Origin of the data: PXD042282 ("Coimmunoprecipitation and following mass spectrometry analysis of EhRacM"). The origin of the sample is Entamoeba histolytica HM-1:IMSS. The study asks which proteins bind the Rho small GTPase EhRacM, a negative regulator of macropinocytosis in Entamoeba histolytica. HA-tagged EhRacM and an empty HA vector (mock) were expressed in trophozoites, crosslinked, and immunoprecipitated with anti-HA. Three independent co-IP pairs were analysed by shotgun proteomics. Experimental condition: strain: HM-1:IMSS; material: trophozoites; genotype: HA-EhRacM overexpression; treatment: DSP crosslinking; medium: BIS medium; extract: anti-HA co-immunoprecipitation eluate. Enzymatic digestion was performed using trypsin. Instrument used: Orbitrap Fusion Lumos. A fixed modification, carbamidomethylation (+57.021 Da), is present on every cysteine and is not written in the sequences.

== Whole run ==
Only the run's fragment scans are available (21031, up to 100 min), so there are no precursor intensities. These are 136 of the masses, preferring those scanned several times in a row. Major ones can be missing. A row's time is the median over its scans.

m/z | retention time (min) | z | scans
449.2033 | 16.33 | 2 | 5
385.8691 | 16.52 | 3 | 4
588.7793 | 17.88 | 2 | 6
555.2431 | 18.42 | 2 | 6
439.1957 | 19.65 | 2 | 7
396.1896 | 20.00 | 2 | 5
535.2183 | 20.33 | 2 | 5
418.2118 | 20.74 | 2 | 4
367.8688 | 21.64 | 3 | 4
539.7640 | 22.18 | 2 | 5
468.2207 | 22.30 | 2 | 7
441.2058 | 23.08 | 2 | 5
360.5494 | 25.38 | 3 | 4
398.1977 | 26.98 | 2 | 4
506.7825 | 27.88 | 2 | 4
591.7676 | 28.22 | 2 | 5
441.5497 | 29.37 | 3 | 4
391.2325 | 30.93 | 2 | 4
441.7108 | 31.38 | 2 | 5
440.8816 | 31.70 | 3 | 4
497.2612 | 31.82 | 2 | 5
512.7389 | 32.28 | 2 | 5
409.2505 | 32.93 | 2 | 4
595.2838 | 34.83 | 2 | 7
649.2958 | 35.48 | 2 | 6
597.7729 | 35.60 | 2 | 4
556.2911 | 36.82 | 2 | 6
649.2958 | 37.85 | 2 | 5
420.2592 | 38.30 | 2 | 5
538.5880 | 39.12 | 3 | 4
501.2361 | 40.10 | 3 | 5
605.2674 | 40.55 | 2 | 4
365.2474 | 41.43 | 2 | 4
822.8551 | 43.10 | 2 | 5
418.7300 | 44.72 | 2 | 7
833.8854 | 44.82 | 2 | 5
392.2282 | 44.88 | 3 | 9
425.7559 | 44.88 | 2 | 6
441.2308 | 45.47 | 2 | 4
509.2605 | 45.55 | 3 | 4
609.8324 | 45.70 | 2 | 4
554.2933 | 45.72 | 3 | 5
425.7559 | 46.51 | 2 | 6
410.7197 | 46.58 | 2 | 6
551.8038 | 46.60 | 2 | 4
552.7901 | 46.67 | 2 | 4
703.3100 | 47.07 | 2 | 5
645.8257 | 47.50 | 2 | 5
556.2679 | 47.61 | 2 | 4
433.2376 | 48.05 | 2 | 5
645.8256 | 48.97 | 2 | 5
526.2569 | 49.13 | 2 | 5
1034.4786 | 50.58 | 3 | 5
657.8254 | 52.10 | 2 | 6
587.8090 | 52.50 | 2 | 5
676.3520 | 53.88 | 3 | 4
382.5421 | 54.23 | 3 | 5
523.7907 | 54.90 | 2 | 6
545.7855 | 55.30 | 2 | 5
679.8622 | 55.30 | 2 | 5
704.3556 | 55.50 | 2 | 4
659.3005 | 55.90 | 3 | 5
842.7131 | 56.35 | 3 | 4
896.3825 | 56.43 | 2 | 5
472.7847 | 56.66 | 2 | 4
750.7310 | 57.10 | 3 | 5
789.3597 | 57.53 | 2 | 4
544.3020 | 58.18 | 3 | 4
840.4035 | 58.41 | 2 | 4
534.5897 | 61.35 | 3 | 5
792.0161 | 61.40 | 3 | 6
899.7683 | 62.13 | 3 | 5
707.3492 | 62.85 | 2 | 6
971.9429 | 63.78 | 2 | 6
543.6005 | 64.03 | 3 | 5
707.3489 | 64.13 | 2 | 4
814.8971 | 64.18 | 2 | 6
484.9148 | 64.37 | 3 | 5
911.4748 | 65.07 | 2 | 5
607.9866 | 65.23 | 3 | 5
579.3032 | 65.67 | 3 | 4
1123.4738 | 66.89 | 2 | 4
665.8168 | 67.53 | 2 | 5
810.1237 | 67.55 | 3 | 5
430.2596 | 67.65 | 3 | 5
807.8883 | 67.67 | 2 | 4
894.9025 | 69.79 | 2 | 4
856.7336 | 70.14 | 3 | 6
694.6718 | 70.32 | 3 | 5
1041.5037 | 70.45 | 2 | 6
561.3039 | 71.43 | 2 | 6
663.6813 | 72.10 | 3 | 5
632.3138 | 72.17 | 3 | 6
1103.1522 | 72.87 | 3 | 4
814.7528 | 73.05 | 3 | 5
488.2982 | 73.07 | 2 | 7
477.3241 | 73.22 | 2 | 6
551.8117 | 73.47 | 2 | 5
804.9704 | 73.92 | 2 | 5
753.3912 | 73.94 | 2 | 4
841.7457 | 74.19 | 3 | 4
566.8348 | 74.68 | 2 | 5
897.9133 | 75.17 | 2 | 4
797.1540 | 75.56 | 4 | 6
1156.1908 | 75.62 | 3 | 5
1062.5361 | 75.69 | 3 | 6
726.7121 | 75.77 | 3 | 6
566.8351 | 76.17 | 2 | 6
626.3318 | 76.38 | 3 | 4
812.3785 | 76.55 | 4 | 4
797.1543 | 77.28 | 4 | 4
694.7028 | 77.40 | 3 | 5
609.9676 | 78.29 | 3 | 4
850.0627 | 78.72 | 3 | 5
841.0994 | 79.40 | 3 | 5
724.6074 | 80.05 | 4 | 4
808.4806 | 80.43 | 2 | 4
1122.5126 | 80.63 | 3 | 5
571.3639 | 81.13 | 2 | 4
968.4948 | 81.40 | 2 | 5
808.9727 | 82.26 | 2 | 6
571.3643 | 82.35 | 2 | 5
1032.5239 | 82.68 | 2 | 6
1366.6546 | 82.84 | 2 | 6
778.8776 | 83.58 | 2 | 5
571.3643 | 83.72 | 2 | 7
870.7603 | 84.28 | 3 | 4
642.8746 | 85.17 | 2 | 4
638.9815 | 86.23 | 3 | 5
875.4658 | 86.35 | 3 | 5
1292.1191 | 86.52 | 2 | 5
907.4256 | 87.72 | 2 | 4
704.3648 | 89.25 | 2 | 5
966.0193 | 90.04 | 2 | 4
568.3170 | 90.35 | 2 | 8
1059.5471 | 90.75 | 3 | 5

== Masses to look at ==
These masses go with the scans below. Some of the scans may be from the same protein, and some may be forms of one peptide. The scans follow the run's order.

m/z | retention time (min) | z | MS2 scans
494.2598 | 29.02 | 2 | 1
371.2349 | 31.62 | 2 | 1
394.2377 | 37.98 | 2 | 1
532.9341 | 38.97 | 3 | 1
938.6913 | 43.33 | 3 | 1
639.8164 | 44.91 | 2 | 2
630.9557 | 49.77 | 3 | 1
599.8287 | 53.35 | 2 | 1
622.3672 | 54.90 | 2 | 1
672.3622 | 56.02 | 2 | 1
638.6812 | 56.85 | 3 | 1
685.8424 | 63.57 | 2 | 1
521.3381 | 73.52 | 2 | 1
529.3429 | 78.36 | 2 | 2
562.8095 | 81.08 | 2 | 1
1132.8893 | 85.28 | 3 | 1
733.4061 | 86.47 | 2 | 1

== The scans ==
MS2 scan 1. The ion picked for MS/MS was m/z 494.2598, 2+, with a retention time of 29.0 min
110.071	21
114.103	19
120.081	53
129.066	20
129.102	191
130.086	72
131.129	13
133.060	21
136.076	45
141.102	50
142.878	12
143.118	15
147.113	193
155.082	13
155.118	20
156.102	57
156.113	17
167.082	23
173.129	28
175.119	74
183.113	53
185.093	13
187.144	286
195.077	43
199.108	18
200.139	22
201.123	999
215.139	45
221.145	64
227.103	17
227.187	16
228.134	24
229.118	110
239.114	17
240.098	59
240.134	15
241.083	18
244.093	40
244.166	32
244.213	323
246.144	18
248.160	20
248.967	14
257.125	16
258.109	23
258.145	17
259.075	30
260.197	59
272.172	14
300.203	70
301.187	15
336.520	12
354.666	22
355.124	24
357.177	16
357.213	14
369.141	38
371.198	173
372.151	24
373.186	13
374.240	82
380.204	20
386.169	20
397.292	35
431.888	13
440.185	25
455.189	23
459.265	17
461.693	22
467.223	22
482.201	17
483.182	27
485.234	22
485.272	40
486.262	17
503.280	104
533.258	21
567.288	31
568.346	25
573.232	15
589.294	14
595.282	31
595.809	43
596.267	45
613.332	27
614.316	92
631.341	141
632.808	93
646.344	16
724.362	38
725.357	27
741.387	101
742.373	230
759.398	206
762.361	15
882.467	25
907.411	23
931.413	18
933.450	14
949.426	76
Assigned peaks: {"a2": 201.123, "y6-NH3": 742.373, "y6": 759.398, "y1": 147.113, "y1-H2O": 129.102, "y6-H2O^2": 371.198, "y5": 631.341, "b2": 229.118, "y4": 503.280, "y6-H2O": 741.387, "y5-NH3": 614.316, "y3": 374.240, "y1-NH3": 130.086, "internal QE-H2O": 240.098, "y2": 260.197, "b5-H2O": 596.267, "y4-H2O": 485.272, "internal EN": 244.093, "y5-H2O": 613.332, "internal NI": 228.134, "internal QEN": 372.151, "internal QE": 258.109, "b4-H2O": 467.223, "b4": 485.234, "internal NI-CO": 200.139, "internal QQE": 386.169, "y6^2": 380.204, "b3": 357.177, "internal QQ": 257.125, "y3-NH3": 357.213}
Ranking:
  DIQQENIK (prob. 99%)
Protein: Rhodanese domain-containing protein (EHI_177300, C4LY34)

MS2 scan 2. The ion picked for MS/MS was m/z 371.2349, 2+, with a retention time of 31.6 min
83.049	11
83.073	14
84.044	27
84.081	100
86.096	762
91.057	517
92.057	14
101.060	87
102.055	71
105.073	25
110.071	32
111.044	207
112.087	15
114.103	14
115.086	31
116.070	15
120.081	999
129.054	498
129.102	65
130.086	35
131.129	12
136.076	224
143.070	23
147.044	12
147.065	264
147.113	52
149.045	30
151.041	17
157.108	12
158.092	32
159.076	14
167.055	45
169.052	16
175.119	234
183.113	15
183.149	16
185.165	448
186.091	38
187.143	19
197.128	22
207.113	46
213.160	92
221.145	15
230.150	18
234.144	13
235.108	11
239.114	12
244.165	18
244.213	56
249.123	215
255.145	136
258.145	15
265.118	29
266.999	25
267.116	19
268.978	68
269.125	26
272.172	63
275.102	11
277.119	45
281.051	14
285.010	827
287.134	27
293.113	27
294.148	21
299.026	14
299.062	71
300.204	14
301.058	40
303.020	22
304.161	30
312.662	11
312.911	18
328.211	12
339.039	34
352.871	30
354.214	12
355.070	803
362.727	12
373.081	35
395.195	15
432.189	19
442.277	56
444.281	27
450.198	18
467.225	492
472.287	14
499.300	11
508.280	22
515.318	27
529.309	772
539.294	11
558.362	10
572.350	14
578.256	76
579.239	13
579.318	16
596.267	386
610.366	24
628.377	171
Assigned peaks: {"y5": 529.309, "L/I immonium": 86.096, "a2": 185.165, "y1": 175.119, "y6": 628.377, "y2-NH3": 255.145, "b2": 213.160, "y2": 272.172, "y4": 442.277, "y1-NH3": 158.092, "y6-H2O": 610.366, "R-NH3 immonium": 112.087, "internal VSA": 258.145, "y3-NH3": 354.214, "y1-H2O": 157.108}
Ranking:
  IVSAVPR (prob. 95%)
Protein: Uncharacterized protein (EHI_017750, C4M3F8)

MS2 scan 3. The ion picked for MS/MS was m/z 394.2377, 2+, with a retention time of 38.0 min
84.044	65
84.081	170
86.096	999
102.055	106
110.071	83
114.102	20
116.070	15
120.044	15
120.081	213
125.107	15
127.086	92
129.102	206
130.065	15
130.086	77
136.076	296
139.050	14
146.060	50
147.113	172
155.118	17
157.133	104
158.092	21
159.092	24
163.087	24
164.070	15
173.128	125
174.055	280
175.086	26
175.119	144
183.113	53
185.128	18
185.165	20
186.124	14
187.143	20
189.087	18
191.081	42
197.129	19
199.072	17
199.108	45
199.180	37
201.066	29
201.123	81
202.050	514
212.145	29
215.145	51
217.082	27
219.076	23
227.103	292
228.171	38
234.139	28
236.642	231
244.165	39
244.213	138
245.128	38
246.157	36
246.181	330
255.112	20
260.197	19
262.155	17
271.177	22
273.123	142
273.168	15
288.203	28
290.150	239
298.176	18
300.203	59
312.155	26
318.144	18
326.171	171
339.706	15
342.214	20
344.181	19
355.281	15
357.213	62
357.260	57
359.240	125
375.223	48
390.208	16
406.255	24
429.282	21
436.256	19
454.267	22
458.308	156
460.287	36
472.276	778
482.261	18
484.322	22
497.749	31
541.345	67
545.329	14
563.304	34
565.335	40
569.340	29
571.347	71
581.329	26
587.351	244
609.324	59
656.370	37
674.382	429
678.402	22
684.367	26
Assigned peaks: {"L/I immonium": 86.096, "y6": 674.382, "y5": 587.351, "y4": 458.308, "y1": 175.119, "a2": 173.128, "y3": 359.240, "E immonium": 102.055, "b2": 201.123, "E-H2O immonium": 84.044, "b2-H2O": 183.113, "y6-H2O": 656.370, "y5-H2O": 569.340, "y2": 288.203, "b3-H2O": 312.155, "y2-NH3": 271.177, "y1-NH3": 158.092, "y3-NH3": 342.214, "b5-H2O": 482.261}
Ranking:
  LSEVAIR (prob. 99%)
Protein: Uncharacterized protein (EHI_017750, C4M3F8)

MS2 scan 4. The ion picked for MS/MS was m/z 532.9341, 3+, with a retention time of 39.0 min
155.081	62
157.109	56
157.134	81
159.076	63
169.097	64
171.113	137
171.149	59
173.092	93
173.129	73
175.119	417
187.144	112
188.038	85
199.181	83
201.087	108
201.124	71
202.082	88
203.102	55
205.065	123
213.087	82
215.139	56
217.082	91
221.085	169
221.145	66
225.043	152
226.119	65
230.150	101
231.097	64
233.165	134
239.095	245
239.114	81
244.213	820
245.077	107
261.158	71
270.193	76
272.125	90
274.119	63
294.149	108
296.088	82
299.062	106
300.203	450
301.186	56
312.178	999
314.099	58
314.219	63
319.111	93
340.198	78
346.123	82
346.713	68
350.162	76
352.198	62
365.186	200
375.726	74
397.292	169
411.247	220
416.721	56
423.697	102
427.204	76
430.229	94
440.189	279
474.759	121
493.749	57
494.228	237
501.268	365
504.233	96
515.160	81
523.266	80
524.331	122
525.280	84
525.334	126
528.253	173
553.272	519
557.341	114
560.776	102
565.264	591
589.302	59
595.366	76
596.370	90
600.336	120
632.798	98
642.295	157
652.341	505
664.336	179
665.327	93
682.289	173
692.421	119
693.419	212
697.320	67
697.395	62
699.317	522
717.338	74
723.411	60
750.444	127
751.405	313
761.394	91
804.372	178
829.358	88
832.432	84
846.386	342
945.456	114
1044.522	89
Assigned peaks: {"y2": 312.178, "y6": 699.317, "b5": 553.272, "b6": 652.341, "y1": 175.119, "y7": 846.386, "b7": 751.405, "b4": 440.189, "y6-NH3": 682.289, "y4": 528.253, "y5": 642.295, "y8": 945.456, "y7^2": 423.697, "y9": 1044.522, "b2": 202.082, "y7-NH3": 829.358, "a5": 525.280, "y6^2": 350.162, "y3": 427.204, "internal THI": 352.198, "a7": 723.411, "y1-H2O": 157.109}
Ranking:
  SNTHIVVFGNTDHR (prob. 99%)
Protein: Rhodanese domain-containing protein (EHI_177300, C4LY34)

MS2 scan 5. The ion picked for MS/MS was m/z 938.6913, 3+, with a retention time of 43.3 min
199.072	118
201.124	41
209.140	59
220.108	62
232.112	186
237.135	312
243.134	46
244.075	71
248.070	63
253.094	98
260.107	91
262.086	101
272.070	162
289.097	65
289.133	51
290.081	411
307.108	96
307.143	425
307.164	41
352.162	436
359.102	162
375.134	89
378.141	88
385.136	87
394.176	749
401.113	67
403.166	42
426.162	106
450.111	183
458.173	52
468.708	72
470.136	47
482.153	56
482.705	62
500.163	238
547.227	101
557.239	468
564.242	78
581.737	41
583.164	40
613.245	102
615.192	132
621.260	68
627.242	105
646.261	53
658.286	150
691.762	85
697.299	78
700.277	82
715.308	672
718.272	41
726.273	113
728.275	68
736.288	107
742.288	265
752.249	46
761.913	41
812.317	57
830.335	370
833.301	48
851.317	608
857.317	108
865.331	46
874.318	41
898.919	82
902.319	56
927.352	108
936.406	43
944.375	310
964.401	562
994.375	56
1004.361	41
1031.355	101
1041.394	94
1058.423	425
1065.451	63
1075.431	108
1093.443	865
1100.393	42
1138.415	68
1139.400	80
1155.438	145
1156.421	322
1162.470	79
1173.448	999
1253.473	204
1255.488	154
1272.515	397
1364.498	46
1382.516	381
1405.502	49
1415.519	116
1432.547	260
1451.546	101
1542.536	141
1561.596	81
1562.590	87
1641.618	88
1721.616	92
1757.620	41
Assigned peaks: no assignments
Ranking: no reliable match

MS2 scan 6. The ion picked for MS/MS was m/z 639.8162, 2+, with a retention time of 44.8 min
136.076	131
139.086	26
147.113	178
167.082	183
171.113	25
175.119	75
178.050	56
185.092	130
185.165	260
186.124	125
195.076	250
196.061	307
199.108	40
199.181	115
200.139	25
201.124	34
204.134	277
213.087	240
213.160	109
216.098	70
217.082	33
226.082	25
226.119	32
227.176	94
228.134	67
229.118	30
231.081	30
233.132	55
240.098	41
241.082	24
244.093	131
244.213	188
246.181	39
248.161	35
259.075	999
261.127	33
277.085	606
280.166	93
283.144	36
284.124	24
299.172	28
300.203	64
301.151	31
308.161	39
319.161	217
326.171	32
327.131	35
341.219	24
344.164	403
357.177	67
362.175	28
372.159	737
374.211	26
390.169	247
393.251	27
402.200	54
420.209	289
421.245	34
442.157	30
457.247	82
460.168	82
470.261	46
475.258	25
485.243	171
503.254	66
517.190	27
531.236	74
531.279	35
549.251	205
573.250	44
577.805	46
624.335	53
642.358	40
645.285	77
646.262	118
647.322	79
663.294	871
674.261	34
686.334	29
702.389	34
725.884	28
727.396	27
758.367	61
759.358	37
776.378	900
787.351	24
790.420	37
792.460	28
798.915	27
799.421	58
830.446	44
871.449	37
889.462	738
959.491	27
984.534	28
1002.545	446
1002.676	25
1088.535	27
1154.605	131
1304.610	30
Assigned peaks: {"b2-H2O": 259.075, "y7": 776.378, "y6": 663.294, "y8": 889.462, "b3-H2O": 372.159, "b2": 277.085, "y9": 1002.545, "y4": 420.209, "y2": 204.134, "b3": 390.169, "b2-CH4SO": 213.087, "y3": 319.161, "y5": 549.251, "y1": 147.113, "b4-H2O": 485.243, "internal NE": 244.093, "y2-H2O": 186.124, "y6-NH3": 646.262, "internal IL-CO": 199.181, "internal IL": 227.176, "internal NETD": 460.168, "y6-H2O": 645.285, "y5-H2O": 531.236, "internal NE-CO": 216.098, "internal INE": 357.177, "internal IN": 228.134, "b4": 503.254, "y7-H2O": 758.367, "internal M[+15.9949]I-CO": 233.132, "y4-H2O": 402.200, "internal LINE": 470.261, "y7-NH3": 759.358, "y8-H2O": 871.449, "internal M[+15.9949]I": 261.127, "internal TD": 217.082, "b3-CH4SO": 326.171, "y3-H2O": 301.151, "y9-H2O": 984.534, "a3": 362.175, "internal M[+15.9949]IL": 374.211, "internal IN-CO": 200.139, "a4": 475.258, "internal NE-H2O": 226.082, "internal LIN": 341.219}
Ranking:
  EM[+15.9949]ILINETDGK (prob. 99%)
Protein: Rhodanese domain-containing protein (EHI_177300, C4LY34)
Probably co-isolated: DSVFYSEEEQGNEVKR, charge 3, m/z 639.29; its peaks: y1 175.119, y6 702.389, y7 830.446, y8 959.491, y9 1088.535, y11 1304.610

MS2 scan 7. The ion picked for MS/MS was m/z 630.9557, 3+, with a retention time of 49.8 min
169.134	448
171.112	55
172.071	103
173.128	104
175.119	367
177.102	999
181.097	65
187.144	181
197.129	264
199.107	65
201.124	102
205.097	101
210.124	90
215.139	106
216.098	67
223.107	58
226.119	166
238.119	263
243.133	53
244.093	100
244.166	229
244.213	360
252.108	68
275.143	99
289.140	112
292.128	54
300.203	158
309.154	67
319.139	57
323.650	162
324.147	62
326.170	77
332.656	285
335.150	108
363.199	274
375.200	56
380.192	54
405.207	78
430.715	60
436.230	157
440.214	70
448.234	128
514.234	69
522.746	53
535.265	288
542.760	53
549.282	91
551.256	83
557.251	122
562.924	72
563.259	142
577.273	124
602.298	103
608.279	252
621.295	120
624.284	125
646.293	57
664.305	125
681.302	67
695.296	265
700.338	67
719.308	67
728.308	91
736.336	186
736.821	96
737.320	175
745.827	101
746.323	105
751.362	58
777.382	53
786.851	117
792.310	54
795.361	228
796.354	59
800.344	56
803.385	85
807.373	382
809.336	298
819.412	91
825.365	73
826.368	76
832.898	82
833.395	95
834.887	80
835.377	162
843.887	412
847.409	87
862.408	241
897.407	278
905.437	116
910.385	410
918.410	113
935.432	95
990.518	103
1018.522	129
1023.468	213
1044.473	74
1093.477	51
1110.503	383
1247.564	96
Assigned peaks: {"a2": 177.102, "y14^2": 843.887, "y7": 910.385, "y9": 1110.503, "y1": 175.119, "y6": 809.336, "y4": 535.265, "y5": 695.296, "y13^2": 795.361, "y8": 1023.468, "y12-NH3^2": 737.320, "y14-NH3^2": 835.377, "y14^3 13C": 563.259, "y3": 448.234, "y10^2": 624.284, "internal PVENHS": 664.305, "internal PVENH": 577.273, "y13-NH3^2": 786.851, "y2": 335.150, "y12^2 13C": 746.323, "y12^2": 745.827, "b2": 205.097, "y12-H2O^2": 736.821, "y10": 1247.564, "y14-H2O^2": 834.887, "internal PVE": 326.170, "y14^3": 562.924, "internal PVEN": 440.214, "y11^2": 681.302, "y6-NH3": 792.310, "y9-NH3": 1093.477}
Ranking:
  GFPVENHSLTNCSICR (prob. 99%)
Protein: Rhodanese domain-containing protein (EHI_177300, C4LY34)

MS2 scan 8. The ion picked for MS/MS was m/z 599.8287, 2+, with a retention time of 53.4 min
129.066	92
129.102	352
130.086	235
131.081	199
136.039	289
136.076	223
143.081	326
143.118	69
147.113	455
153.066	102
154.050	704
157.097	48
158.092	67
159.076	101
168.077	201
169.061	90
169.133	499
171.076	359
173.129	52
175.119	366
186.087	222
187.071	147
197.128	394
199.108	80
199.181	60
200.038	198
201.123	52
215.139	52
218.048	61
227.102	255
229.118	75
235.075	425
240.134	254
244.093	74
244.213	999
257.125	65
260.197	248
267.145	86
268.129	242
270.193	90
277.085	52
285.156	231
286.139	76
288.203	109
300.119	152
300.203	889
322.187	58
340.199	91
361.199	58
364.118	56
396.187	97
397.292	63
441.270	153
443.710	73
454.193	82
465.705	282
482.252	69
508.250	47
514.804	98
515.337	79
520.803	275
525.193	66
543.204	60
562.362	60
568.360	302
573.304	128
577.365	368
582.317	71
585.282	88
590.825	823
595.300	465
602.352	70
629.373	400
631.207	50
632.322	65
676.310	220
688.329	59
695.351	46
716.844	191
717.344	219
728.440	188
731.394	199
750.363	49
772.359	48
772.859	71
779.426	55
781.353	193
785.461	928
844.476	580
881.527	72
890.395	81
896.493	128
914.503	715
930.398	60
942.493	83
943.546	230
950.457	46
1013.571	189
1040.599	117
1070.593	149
Assigned peaks: {"y7": 785.461, "parent-H2O^2": 590.825, "y8": 914.503, "y5": 629.373, "y1": 175.119, "b3-NH3": 268.129, "b3": 285.156, "b2": 186.087, "b2-H2O": 168.077, "b8-NH3": 781.353, "y9": 1013.571, "y6": 728.440, "y10": 1070.593, "y8-H2O": 896.493, "y2": 288.203, "b4-H2O": 396.187, "y2-H2O": 270.193, "b2-NH3": 169.061, "b3-H2O": 267.145, "b5-NH3": 454.193, "internal GVE": 286.139, "a2": 158.092}
Ranking:
  QGVEGVNNLIR (prob. 99%)
Protein: Rhodanese domain-containing protein (EHI_177300, C4LY34)
Probably co-isolated: SAPVIENVEIK, charge 2, m/z 599.84; its peaks: y1 147.113, b2 159.076, y2 260.197, y5 602.352, y6 731.394, y7 844.476, y8 943.546, y9 1040.599

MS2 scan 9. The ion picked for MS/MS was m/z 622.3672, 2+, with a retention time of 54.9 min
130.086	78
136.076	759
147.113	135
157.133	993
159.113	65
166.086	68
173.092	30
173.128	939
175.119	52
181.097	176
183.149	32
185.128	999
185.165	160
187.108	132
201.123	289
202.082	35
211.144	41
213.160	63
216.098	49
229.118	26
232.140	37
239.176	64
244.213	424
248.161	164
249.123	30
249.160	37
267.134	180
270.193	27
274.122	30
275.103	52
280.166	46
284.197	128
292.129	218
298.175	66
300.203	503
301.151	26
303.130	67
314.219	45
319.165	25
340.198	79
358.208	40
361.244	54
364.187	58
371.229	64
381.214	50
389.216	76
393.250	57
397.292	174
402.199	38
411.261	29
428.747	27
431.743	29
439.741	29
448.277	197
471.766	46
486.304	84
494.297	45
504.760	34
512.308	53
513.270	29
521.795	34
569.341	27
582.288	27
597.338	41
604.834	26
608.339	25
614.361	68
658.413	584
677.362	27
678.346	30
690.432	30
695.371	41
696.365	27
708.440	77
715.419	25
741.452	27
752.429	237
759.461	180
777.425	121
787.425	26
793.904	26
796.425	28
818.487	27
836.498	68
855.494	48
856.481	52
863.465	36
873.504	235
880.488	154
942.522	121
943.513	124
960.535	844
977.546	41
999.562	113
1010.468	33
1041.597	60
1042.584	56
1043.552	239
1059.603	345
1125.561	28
Assigned peaks: {"b2": 185.128, "a2": 157.133, "internal IS-CO": 173.128, "y9": 960.535, "y6": 658.413, "y10": 1059.603, "internal IS": 201.123, "y8": 873.504, "y4": 448.277, "y7": 759.461, "y2": 248.161, "internal LV-CO": 185.165, "y1": 147.113, "internal VS": 187.108, "b3": 284.197, "y9-NH3": 943.513, "y9-H2O": 942.522, "y1-NH3": 130.086, "internal SNT": 303.130, "internal PIS": 298.175, "internal VS-CO": 159.113, "b4": 371.229, "internal LV": 213.160, "y10-H2O": 1041.597, "y10-NH3": 1042.584, "y3": 361.244, "internal PISIT": 512.308, "y8-NH3": 856.481, "internal NT": 216.098, "y8-H2O": 855.494, "internal PIS-H2O": 280.166, "y9-H2O^2": 471.766, "internal PI": 211.144, "internal VSNT": 402.199, "internal SN": 202.082, "y10-NH3^2": 521.795, "internal PI-CO": 183.149, "internal PISI": 411.261, "y8-NH3^2": 428.747, "y7-H2O": 741.452, "internal VSN": 301.151}
Ranking:
  ALVSNTPISITK (prob. 99%)
Protein: Rhodanese domain-containing protein (EHI_177300, C4LY34)

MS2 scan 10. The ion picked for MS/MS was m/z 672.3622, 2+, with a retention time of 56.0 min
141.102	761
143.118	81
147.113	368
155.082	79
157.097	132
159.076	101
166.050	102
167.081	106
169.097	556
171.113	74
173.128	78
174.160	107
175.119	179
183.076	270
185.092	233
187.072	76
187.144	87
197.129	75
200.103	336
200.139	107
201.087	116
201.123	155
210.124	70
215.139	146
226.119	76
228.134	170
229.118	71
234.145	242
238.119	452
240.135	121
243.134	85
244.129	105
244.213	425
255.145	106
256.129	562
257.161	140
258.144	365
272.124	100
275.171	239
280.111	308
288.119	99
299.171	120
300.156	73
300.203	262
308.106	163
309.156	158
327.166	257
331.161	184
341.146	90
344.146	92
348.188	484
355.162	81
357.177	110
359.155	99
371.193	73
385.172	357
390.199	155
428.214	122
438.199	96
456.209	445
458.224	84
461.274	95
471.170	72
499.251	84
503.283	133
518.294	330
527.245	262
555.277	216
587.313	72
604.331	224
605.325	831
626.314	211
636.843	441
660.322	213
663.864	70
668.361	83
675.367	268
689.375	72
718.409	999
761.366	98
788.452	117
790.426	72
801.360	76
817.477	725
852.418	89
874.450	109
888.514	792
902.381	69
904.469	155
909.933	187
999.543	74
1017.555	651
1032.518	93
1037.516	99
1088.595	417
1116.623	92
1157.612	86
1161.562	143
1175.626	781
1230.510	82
Assigned peaks: {"y7": 718.409, "y6": 605.325, "y9": 888.514, "y12": 1175.626, "a2": 141.102, "y8": 817.477, "y10": 1017.555, "b3": 256.129, "b2": 169.097, "y3": 348.188, "b3-H2O": 238.119, "b5": 456.209, "y13^2": 636.843, "y11": 1088.595, "y1": 147.113, "internal ISG": 258.144, "internal PSAE": 385.172, "y5": 518.294, "internal AE-H2O": 183.076, "b6": 527.245, "b4": 327.166, "y2": 234.145, "internal PS": 185.092, "internal PSAEAV": 555.277, "b7": 626.314, "y3-NH3": 331.161, "a3": 228.134, "b4-H2O": 309.156, "internal IS": 201.123, "internal PS-CO": 157.097, "a5": 428.214, "internal ISG-H2O": 240.135, "a4": 299.171, "internal AE": 201.087, "internal PS-H2O": 167.081, "internal SA": 159.076, "internal AEA": 272.124, "internal SAEA": 359.155, "internal SAE": 288.119, "b5-H2O": 438.199, "y4": 461.274, "y12-H2O": 1157.612, "a6": 499.251, "internal AV-CO": 143.118, "internal IS-CO": 173.128, "y10-H2O": 999.543, "internal AV": 171.113, "internal AEAV": 371.193, "internal EAV": 300.156, "y6-H2O": 587.313}
Ranking:
  APSAEAVISGINSK (prob. 99%)
Protein: Rhodanese domain-containing protein (EHI_177300, C4LY34)
Probably co-isolated: AQDDLADKEDELATLDQK, charge 3, m/z 673.32; its peaks: b2 200.103, y2 275.171, y3 390.199, y4 503.283, y5 604.331, y6 675.367, y7 788.452, y9 1032.518, y10 1161.562, b11 1230.510

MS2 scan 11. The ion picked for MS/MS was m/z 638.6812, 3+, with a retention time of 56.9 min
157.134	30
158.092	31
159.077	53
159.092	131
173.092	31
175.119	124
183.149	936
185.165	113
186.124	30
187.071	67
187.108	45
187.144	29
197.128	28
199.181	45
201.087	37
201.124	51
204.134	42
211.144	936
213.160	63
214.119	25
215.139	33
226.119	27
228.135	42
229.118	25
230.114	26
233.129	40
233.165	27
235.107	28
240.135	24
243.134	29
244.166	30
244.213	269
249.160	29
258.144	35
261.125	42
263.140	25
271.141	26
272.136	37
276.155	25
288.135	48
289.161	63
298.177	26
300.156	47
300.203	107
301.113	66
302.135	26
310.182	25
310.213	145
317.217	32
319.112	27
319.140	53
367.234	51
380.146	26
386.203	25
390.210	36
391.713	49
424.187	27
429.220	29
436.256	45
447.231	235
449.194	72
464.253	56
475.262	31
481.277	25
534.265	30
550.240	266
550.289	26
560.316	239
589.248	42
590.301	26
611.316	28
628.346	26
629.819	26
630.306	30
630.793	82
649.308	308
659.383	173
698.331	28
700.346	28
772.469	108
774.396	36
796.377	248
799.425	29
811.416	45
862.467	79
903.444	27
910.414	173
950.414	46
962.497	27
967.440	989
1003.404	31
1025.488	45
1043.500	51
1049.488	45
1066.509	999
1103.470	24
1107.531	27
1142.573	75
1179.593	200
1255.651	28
Assigned peaks: {"y5": 560.316, "y4": 447.231, "y6": 659.383, "y1": 175.119, "y7": 772.469, "b11": 1142.573, "b2": 187.071, "y2": 289.161, "a2": 159.077, "b10": 1043.500, "b3": 300.156, "b10-H2O": 1025.488, "y2-NH3": 272.136, "y3": 390.210, "y1-NH3": 158.092, "y15-NH3^2": 799.425, "y4-H2O": 429.220, "b12": 1255.651}
Ranking:
  GEIIGDKNESVIVIGTNR (prob. 99%)
Protein: Rhodanese domain-containing protein (EHI_177300, C4LY34)

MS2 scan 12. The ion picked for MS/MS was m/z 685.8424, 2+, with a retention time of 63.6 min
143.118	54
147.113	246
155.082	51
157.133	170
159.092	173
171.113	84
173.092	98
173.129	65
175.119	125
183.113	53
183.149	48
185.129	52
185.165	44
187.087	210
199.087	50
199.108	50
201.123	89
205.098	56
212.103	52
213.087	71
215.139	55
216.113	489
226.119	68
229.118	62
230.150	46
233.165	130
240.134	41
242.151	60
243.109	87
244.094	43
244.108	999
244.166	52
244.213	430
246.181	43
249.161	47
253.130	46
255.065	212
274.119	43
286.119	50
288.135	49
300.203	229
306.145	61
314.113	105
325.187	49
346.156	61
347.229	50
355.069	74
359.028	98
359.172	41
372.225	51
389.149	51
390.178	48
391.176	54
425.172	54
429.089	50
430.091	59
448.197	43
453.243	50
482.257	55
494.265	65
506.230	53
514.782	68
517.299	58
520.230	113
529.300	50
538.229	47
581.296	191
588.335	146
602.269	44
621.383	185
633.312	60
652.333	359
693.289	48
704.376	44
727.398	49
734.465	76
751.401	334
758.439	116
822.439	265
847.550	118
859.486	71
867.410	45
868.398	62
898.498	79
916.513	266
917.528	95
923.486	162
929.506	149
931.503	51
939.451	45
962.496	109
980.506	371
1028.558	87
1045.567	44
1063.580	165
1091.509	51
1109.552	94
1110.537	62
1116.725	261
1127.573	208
Assigned peaks: {"b2": 244.108, "a2": 216.113, "y10": 980.506, "y6": 652.333, "y7": 751.401, "y10-CH4SO": 916.513, "y8": 822.439, "y1": 147.113, "y11": 1127.573, "y5": 581.296, "W immonium": 159.092, "y11-CH4SO": 1063.580, "y9": 923.486, "y6-CH4SO": 588.335, "y8-CH4SO": 758.439, "y10-H2O": 962.496, "y9-CH4SO": 859.486, "y4": 494.265, "internal FGT": 306.145, "internal AVA": 242.151, "y5-CH4SO": 517.299, "b3": 391.176, "y3": 347.229, "y9-H2O^2": 453.243, "internal FGT-H2O": 288.135, "b6-H2O": 602.269, "b4": 448.197, "y2": 246.181}
Ranking:
  GWFGTAVASM[+15.9949]TVK (prob. 99%)
Protein: Rhodanese domain-containing protein (EHI_177300, C4LY34)

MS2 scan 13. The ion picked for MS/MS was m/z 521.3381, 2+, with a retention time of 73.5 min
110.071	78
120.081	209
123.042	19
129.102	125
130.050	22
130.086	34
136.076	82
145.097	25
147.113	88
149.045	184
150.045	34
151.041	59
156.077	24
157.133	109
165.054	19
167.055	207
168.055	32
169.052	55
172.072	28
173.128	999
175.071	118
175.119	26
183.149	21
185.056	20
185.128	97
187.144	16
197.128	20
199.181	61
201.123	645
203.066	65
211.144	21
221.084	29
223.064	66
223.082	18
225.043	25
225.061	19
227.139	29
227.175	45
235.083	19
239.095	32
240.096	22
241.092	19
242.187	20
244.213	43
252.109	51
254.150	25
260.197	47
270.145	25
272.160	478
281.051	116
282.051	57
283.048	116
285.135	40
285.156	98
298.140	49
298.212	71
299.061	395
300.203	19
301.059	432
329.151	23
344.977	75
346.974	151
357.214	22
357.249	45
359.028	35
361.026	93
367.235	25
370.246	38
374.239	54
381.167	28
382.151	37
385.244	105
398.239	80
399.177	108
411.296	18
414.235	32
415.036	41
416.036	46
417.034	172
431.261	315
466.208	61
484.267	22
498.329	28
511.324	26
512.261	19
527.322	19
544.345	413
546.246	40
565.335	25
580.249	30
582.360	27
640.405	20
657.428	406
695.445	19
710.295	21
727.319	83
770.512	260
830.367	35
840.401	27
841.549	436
Assigned peaks: {"a2": 173.128, "b2": 201.123, "b3": 272.160, "y8": 841.549, "y5": 544.345, "y6": 657.428, "y4": 431.261, "y7": 770.512, "y1-H2O": 129.102, "internal LA-CO": 157.133, "b4": 385.244, "internal IGN": 285.156, "internal LA": 185.128, "y1": 147.113, "internal IIGN": 398.239, "internal LAL": 298.212, "internal LI-CO": 199.181, "y3": 374.239, "y2": 260.197, "a4": 357.249, "internal LI": 227.175, "y1-NH3": 130.086, "y4-NH3": 414.235, "internal GN": 172.072, "b5": 498.329, "b3-H2O": 254.150, "b4-H2O": 367.235, "y3-NH3": 357.214, "y6-NH3": 640.405, "y2-H2O": 242.187, "y5-NH3": 527.322, "internal LALI": 411.296}
Ranking:
  SLALIIGNLK (prob. 99%)
Protein: Rhodanese domain-containing protein (EHI_177300, C4LY34)

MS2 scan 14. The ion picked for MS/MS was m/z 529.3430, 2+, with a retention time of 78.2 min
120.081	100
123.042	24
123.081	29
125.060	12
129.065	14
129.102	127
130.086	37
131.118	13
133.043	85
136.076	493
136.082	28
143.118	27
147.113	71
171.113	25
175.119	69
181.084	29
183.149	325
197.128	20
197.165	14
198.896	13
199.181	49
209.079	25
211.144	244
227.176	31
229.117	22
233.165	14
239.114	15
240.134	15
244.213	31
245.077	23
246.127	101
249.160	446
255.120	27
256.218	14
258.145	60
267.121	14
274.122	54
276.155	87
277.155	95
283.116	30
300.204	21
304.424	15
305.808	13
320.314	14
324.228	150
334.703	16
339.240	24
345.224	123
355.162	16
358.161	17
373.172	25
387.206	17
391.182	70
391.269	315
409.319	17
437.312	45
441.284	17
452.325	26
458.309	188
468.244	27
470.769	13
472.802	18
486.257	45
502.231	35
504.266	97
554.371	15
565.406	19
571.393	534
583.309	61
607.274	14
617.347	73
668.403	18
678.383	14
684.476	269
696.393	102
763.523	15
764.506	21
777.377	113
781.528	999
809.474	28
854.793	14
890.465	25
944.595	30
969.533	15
Assigned peaks: {"y7": 781.528, "y5": 571.393, "Y immonium": 136.076, "a2": 249.160, "internal PL-CO": 183.149, "y7^2": 391.269, "y6": 684.476, "internal PL": 211.144, "y4": 458.309, "internal PLL": 324.228, "y3": 345.224, "b2": 277.155, "y1": 175.119, "internal LL-CO": 199.181, "internal PLLL": 437.312, "internal LL": 227.176, "y8": 944.595, "internal LG-CO": 143.118, "internal LG": 171.113, "y7-NH3": 764.506, "y8^2": 472.802, "y4-NH3": 441.284, "y5-NH3": 554.371}
Ranking:
  IYPLLLGIR (prob. 99%)
Protein: Rhodanese domain-containing protein (EHI_177300, C4LY34)

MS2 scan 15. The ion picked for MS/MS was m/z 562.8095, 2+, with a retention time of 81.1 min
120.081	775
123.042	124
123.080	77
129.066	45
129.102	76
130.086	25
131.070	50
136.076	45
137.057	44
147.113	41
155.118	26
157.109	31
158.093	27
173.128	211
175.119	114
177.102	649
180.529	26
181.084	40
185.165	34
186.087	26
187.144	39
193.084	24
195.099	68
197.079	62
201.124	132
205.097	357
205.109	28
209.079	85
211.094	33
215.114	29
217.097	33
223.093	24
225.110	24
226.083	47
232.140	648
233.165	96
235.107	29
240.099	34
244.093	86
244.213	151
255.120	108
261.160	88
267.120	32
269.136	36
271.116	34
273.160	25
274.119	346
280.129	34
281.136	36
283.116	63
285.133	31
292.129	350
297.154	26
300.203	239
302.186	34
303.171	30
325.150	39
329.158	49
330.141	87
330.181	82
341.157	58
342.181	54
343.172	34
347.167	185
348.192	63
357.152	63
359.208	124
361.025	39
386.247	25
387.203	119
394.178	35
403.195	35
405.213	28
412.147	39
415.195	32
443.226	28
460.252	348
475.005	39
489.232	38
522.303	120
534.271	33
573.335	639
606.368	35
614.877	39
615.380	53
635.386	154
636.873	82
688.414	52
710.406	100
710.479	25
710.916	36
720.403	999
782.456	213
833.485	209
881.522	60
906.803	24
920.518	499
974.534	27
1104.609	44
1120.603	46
Assigned peaks: {"y6": 720.403, "F immonium": 120.081, "a2": 177.102, "y2": 232.140, "y5": 573.335, "y8": 920.518, "b2": 205.097, "b3": 292.129, "y4": 460.252, "b3-H2O": 274.119, "internal SL-CO": 173.128, "y7": 833.485, "y3": 347.167, "internal SL": 201.124, "b4-H2O": 387.203, "y1": 175.119, "internal LF-CO": 233.165, "internal LF": 261.160, "y3-NH3": 330.141, "internal FSL-H2O": 330.181, "internal FSL": 348.192, "y3-H2O": 329.158, "b5-H2O": 534.271, "internal FS-H2O": 217.097, "y1-H2O": 157.109, "internal FS": 235.107, "y2-NH3": 215.114, "b4": 405.213, "y4-NH3": 443.226, "y1-NH3": 158.093}
Ranking:
  GFSLFLIDGR (prob. 99%)
Protein: Rhodanese domain-containing protein (EHI_177300, C4LY34)

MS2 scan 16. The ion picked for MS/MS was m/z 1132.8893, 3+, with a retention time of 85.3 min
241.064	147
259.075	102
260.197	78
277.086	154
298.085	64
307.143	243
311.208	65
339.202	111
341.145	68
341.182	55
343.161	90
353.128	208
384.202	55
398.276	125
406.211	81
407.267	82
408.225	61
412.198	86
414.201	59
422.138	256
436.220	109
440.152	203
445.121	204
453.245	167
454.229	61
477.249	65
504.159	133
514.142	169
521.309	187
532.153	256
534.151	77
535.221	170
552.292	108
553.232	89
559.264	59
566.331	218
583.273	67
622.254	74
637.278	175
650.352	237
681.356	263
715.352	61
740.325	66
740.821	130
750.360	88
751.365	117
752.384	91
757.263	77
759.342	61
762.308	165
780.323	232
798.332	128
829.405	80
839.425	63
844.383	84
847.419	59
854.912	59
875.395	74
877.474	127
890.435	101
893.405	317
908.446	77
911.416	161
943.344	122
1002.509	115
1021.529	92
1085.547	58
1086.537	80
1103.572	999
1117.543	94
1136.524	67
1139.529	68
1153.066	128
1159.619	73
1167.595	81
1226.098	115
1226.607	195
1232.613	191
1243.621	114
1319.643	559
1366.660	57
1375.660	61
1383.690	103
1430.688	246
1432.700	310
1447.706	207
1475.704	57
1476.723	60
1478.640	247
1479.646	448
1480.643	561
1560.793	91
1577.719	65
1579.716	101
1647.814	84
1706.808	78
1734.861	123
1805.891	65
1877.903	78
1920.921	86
Assigned peaks: {"y9": 1103.572, "y11": 1319.643, "b8-H2O": 893.405, "b3-H2O": 422.138, "y12-NH3": 1430.688, "y5": 650.352, "b7-H2O": 780.323, "internal PGAINI": 566.331, "y12": 1447.706, "b3": 440.152, "y10": 1232.613, "y4": 521.309, "b4-H2O": 535.221, "internal PGAIN": 453.245, "b8": 911.416, "b2": 277.086, "b7": 798.332, "y7": 877.474, "y15": 1734.861, "y23^2": 1243.621, "internal IPGA": 339.202, "y9^2": 552.292, "b2-H2O": 259.075, "y13": 1560.793, "internal NID": 343.161, "b4": 553.232, "y17": 1920.921, "y14": 1647.814, "y3": 407.267, "y9-NH3": 1086.537, "y2": 260.197, "b5-H2O": 622.254, "internal PEN": 341.145, "b11": 1136.524, "internal PENIE": 583.273, "y16": 1805.891, "y12-H2O^2": 715.352, "internal PENI": 454.229, "b14": 1476.723, "b8-CH4SO": 847.419, "internal NIDA": 414.201, "y9-H2O": 1085.547}
Ranking:
  EM[+15.9949]YLSGTIPGAINIDASSIQSEPENIENFIK (prob. 99%)
Protein: Rhodanese domain-containing protein (EHI_177300, C4LY34)

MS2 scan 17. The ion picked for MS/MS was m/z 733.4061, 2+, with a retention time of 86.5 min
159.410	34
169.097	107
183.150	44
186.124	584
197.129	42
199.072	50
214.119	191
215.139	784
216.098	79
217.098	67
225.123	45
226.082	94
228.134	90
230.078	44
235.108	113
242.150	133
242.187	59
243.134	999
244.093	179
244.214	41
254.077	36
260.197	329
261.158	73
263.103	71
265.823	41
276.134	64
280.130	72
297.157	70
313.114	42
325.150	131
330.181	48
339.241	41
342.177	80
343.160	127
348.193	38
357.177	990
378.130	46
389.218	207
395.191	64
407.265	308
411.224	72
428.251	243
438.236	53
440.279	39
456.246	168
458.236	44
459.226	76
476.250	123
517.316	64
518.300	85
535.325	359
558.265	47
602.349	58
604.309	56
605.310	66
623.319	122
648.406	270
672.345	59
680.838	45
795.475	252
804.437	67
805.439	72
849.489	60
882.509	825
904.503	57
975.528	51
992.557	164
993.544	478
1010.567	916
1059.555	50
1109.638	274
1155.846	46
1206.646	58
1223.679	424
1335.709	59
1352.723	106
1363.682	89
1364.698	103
Assigned peaks: {"b2": 243.134, "b3": 357.177, "y8": 1010.567, "y7": 882.509, "a2": 215.139, "internal NV-CO": 186.124, "y8-NH3": 993.544, "y10": 1223.679, "y4": 535.325, "y2": 260.197, "y3": 407.265, "y9": 1109.638, "y5": 648.406, "y6": 795.475, "a4": 428.251, "internal FLQ": 389.218, "internal NV": 214.119, "internal EN": 244.093, "b4": 456.246, "y8-H2O": 992.557, "internal LQ": 242.150, "internal ENV-H2O": 325.150, "internal ENV": 343.160, "internal QSFL": 476.250, "internal SF": 235.108, "y11": 1352.723, "internal EN-H2O": 226.082, "internal VQ": 228.134, "y4-NH3": 518.300, "internal NVQ": 342.177, "internal QS": 216.098, "internal FL": 261.158, "internal SF-H2O": 217.098, "y4-H2O": 517.316, "internal QF": 276.134, "y2-H2O": 242.187, "y10-NH3": 1206.646, "b4-H2O": 438.236, "b9": 1059.555, "internal SFL-H2O": 330.181, "b2-H2O": 225.123, "internal SFL": 348.193}
Ranking:
  LENVQSFLQFLK (prob. 99%)
Protein: Rhodanese domain-containing protein (EHI_177300, C4LY34)

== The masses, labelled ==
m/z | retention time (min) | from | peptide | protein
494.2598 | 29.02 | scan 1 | DIQQENIK | Rhodanese domain-containing protein (C4LY34)
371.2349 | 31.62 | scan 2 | IVSAVPR | Uncharacterized protein (C4M3F8)
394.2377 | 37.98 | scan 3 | LSEVAIR | Uncharacterized protein (C4M3F8)
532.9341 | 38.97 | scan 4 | SNTHIVVFGNTDHR | Rhodanese domain-containing protein (C4LY34)
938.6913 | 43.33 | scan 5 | unlabelled | -
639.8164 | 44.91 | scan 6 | EM[+15.9949]ILINETDGK | Rhodanese domain-containing protein (C4LY34)
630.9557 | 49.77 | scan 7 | GFPVENHSLTNCSICR | Rhodanese domain-containing protein (C4LY34)
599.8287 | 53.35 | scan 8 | QGVEGVNNLIR | Rhodanese domain-containing protein (C4LY34)
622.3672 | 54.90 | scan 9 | ALVSNTPISITK | Rhodanese domain-containing protein (C4LY34)
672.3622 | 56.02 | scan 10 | APSAEAVISGINSK | Rhodanese domain-containing protein (C4LY34)
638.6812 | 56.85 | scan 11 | GEIIGDKNESVIVIGTNR | Rhodanese domain-containing protein (C4LY34)
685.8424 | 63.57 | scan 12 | GWFGTAVASM[+15.9949]TVK | Rhodanese domain-containing protein (C4LY34)
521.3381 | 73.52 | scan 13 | SLALIIGNLK | Rhodanese domain-containing protein (C4LY34)
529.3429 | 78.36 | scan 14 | IYPLLLGIR | Rhodanese domain-containing protein (C4LY34)
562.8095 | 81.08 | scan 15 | GFSLFLIDGR | Rhodanese domain-containing protein (C4LY34)
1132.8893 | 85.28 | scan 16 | EM[+15.9949]YLSGTIPGAINIDASSIQSEPENIENFIK | Rhodanese domain-containing protein (C4LY34)
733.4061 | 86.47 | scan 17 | LENVQSFLQFLK | Rhodanese domain-containing protein (C4LY34)

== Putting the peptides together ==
- Scans 1, 4, 6, 7, 8, 9, 10, 11, 12, 13, 14, 15, 16 and 17: 14 peptides of Rhodanese domain-containing protein (EHI_177300, C4LY34). These scans cover residues 38-46, 80-89, 220-233, 248-259, 300-309, 312-342, 350-363, 403-418, 420-430, 445-457, 467-474, 519-547 and 587-598 of its 610 residues.
- Scans 2 and 3: 2 peptides of Uncharacterized protein (EHI_017750, C4M3F8). These scans cover residues 34-40 and 102-108 of its 179 residues.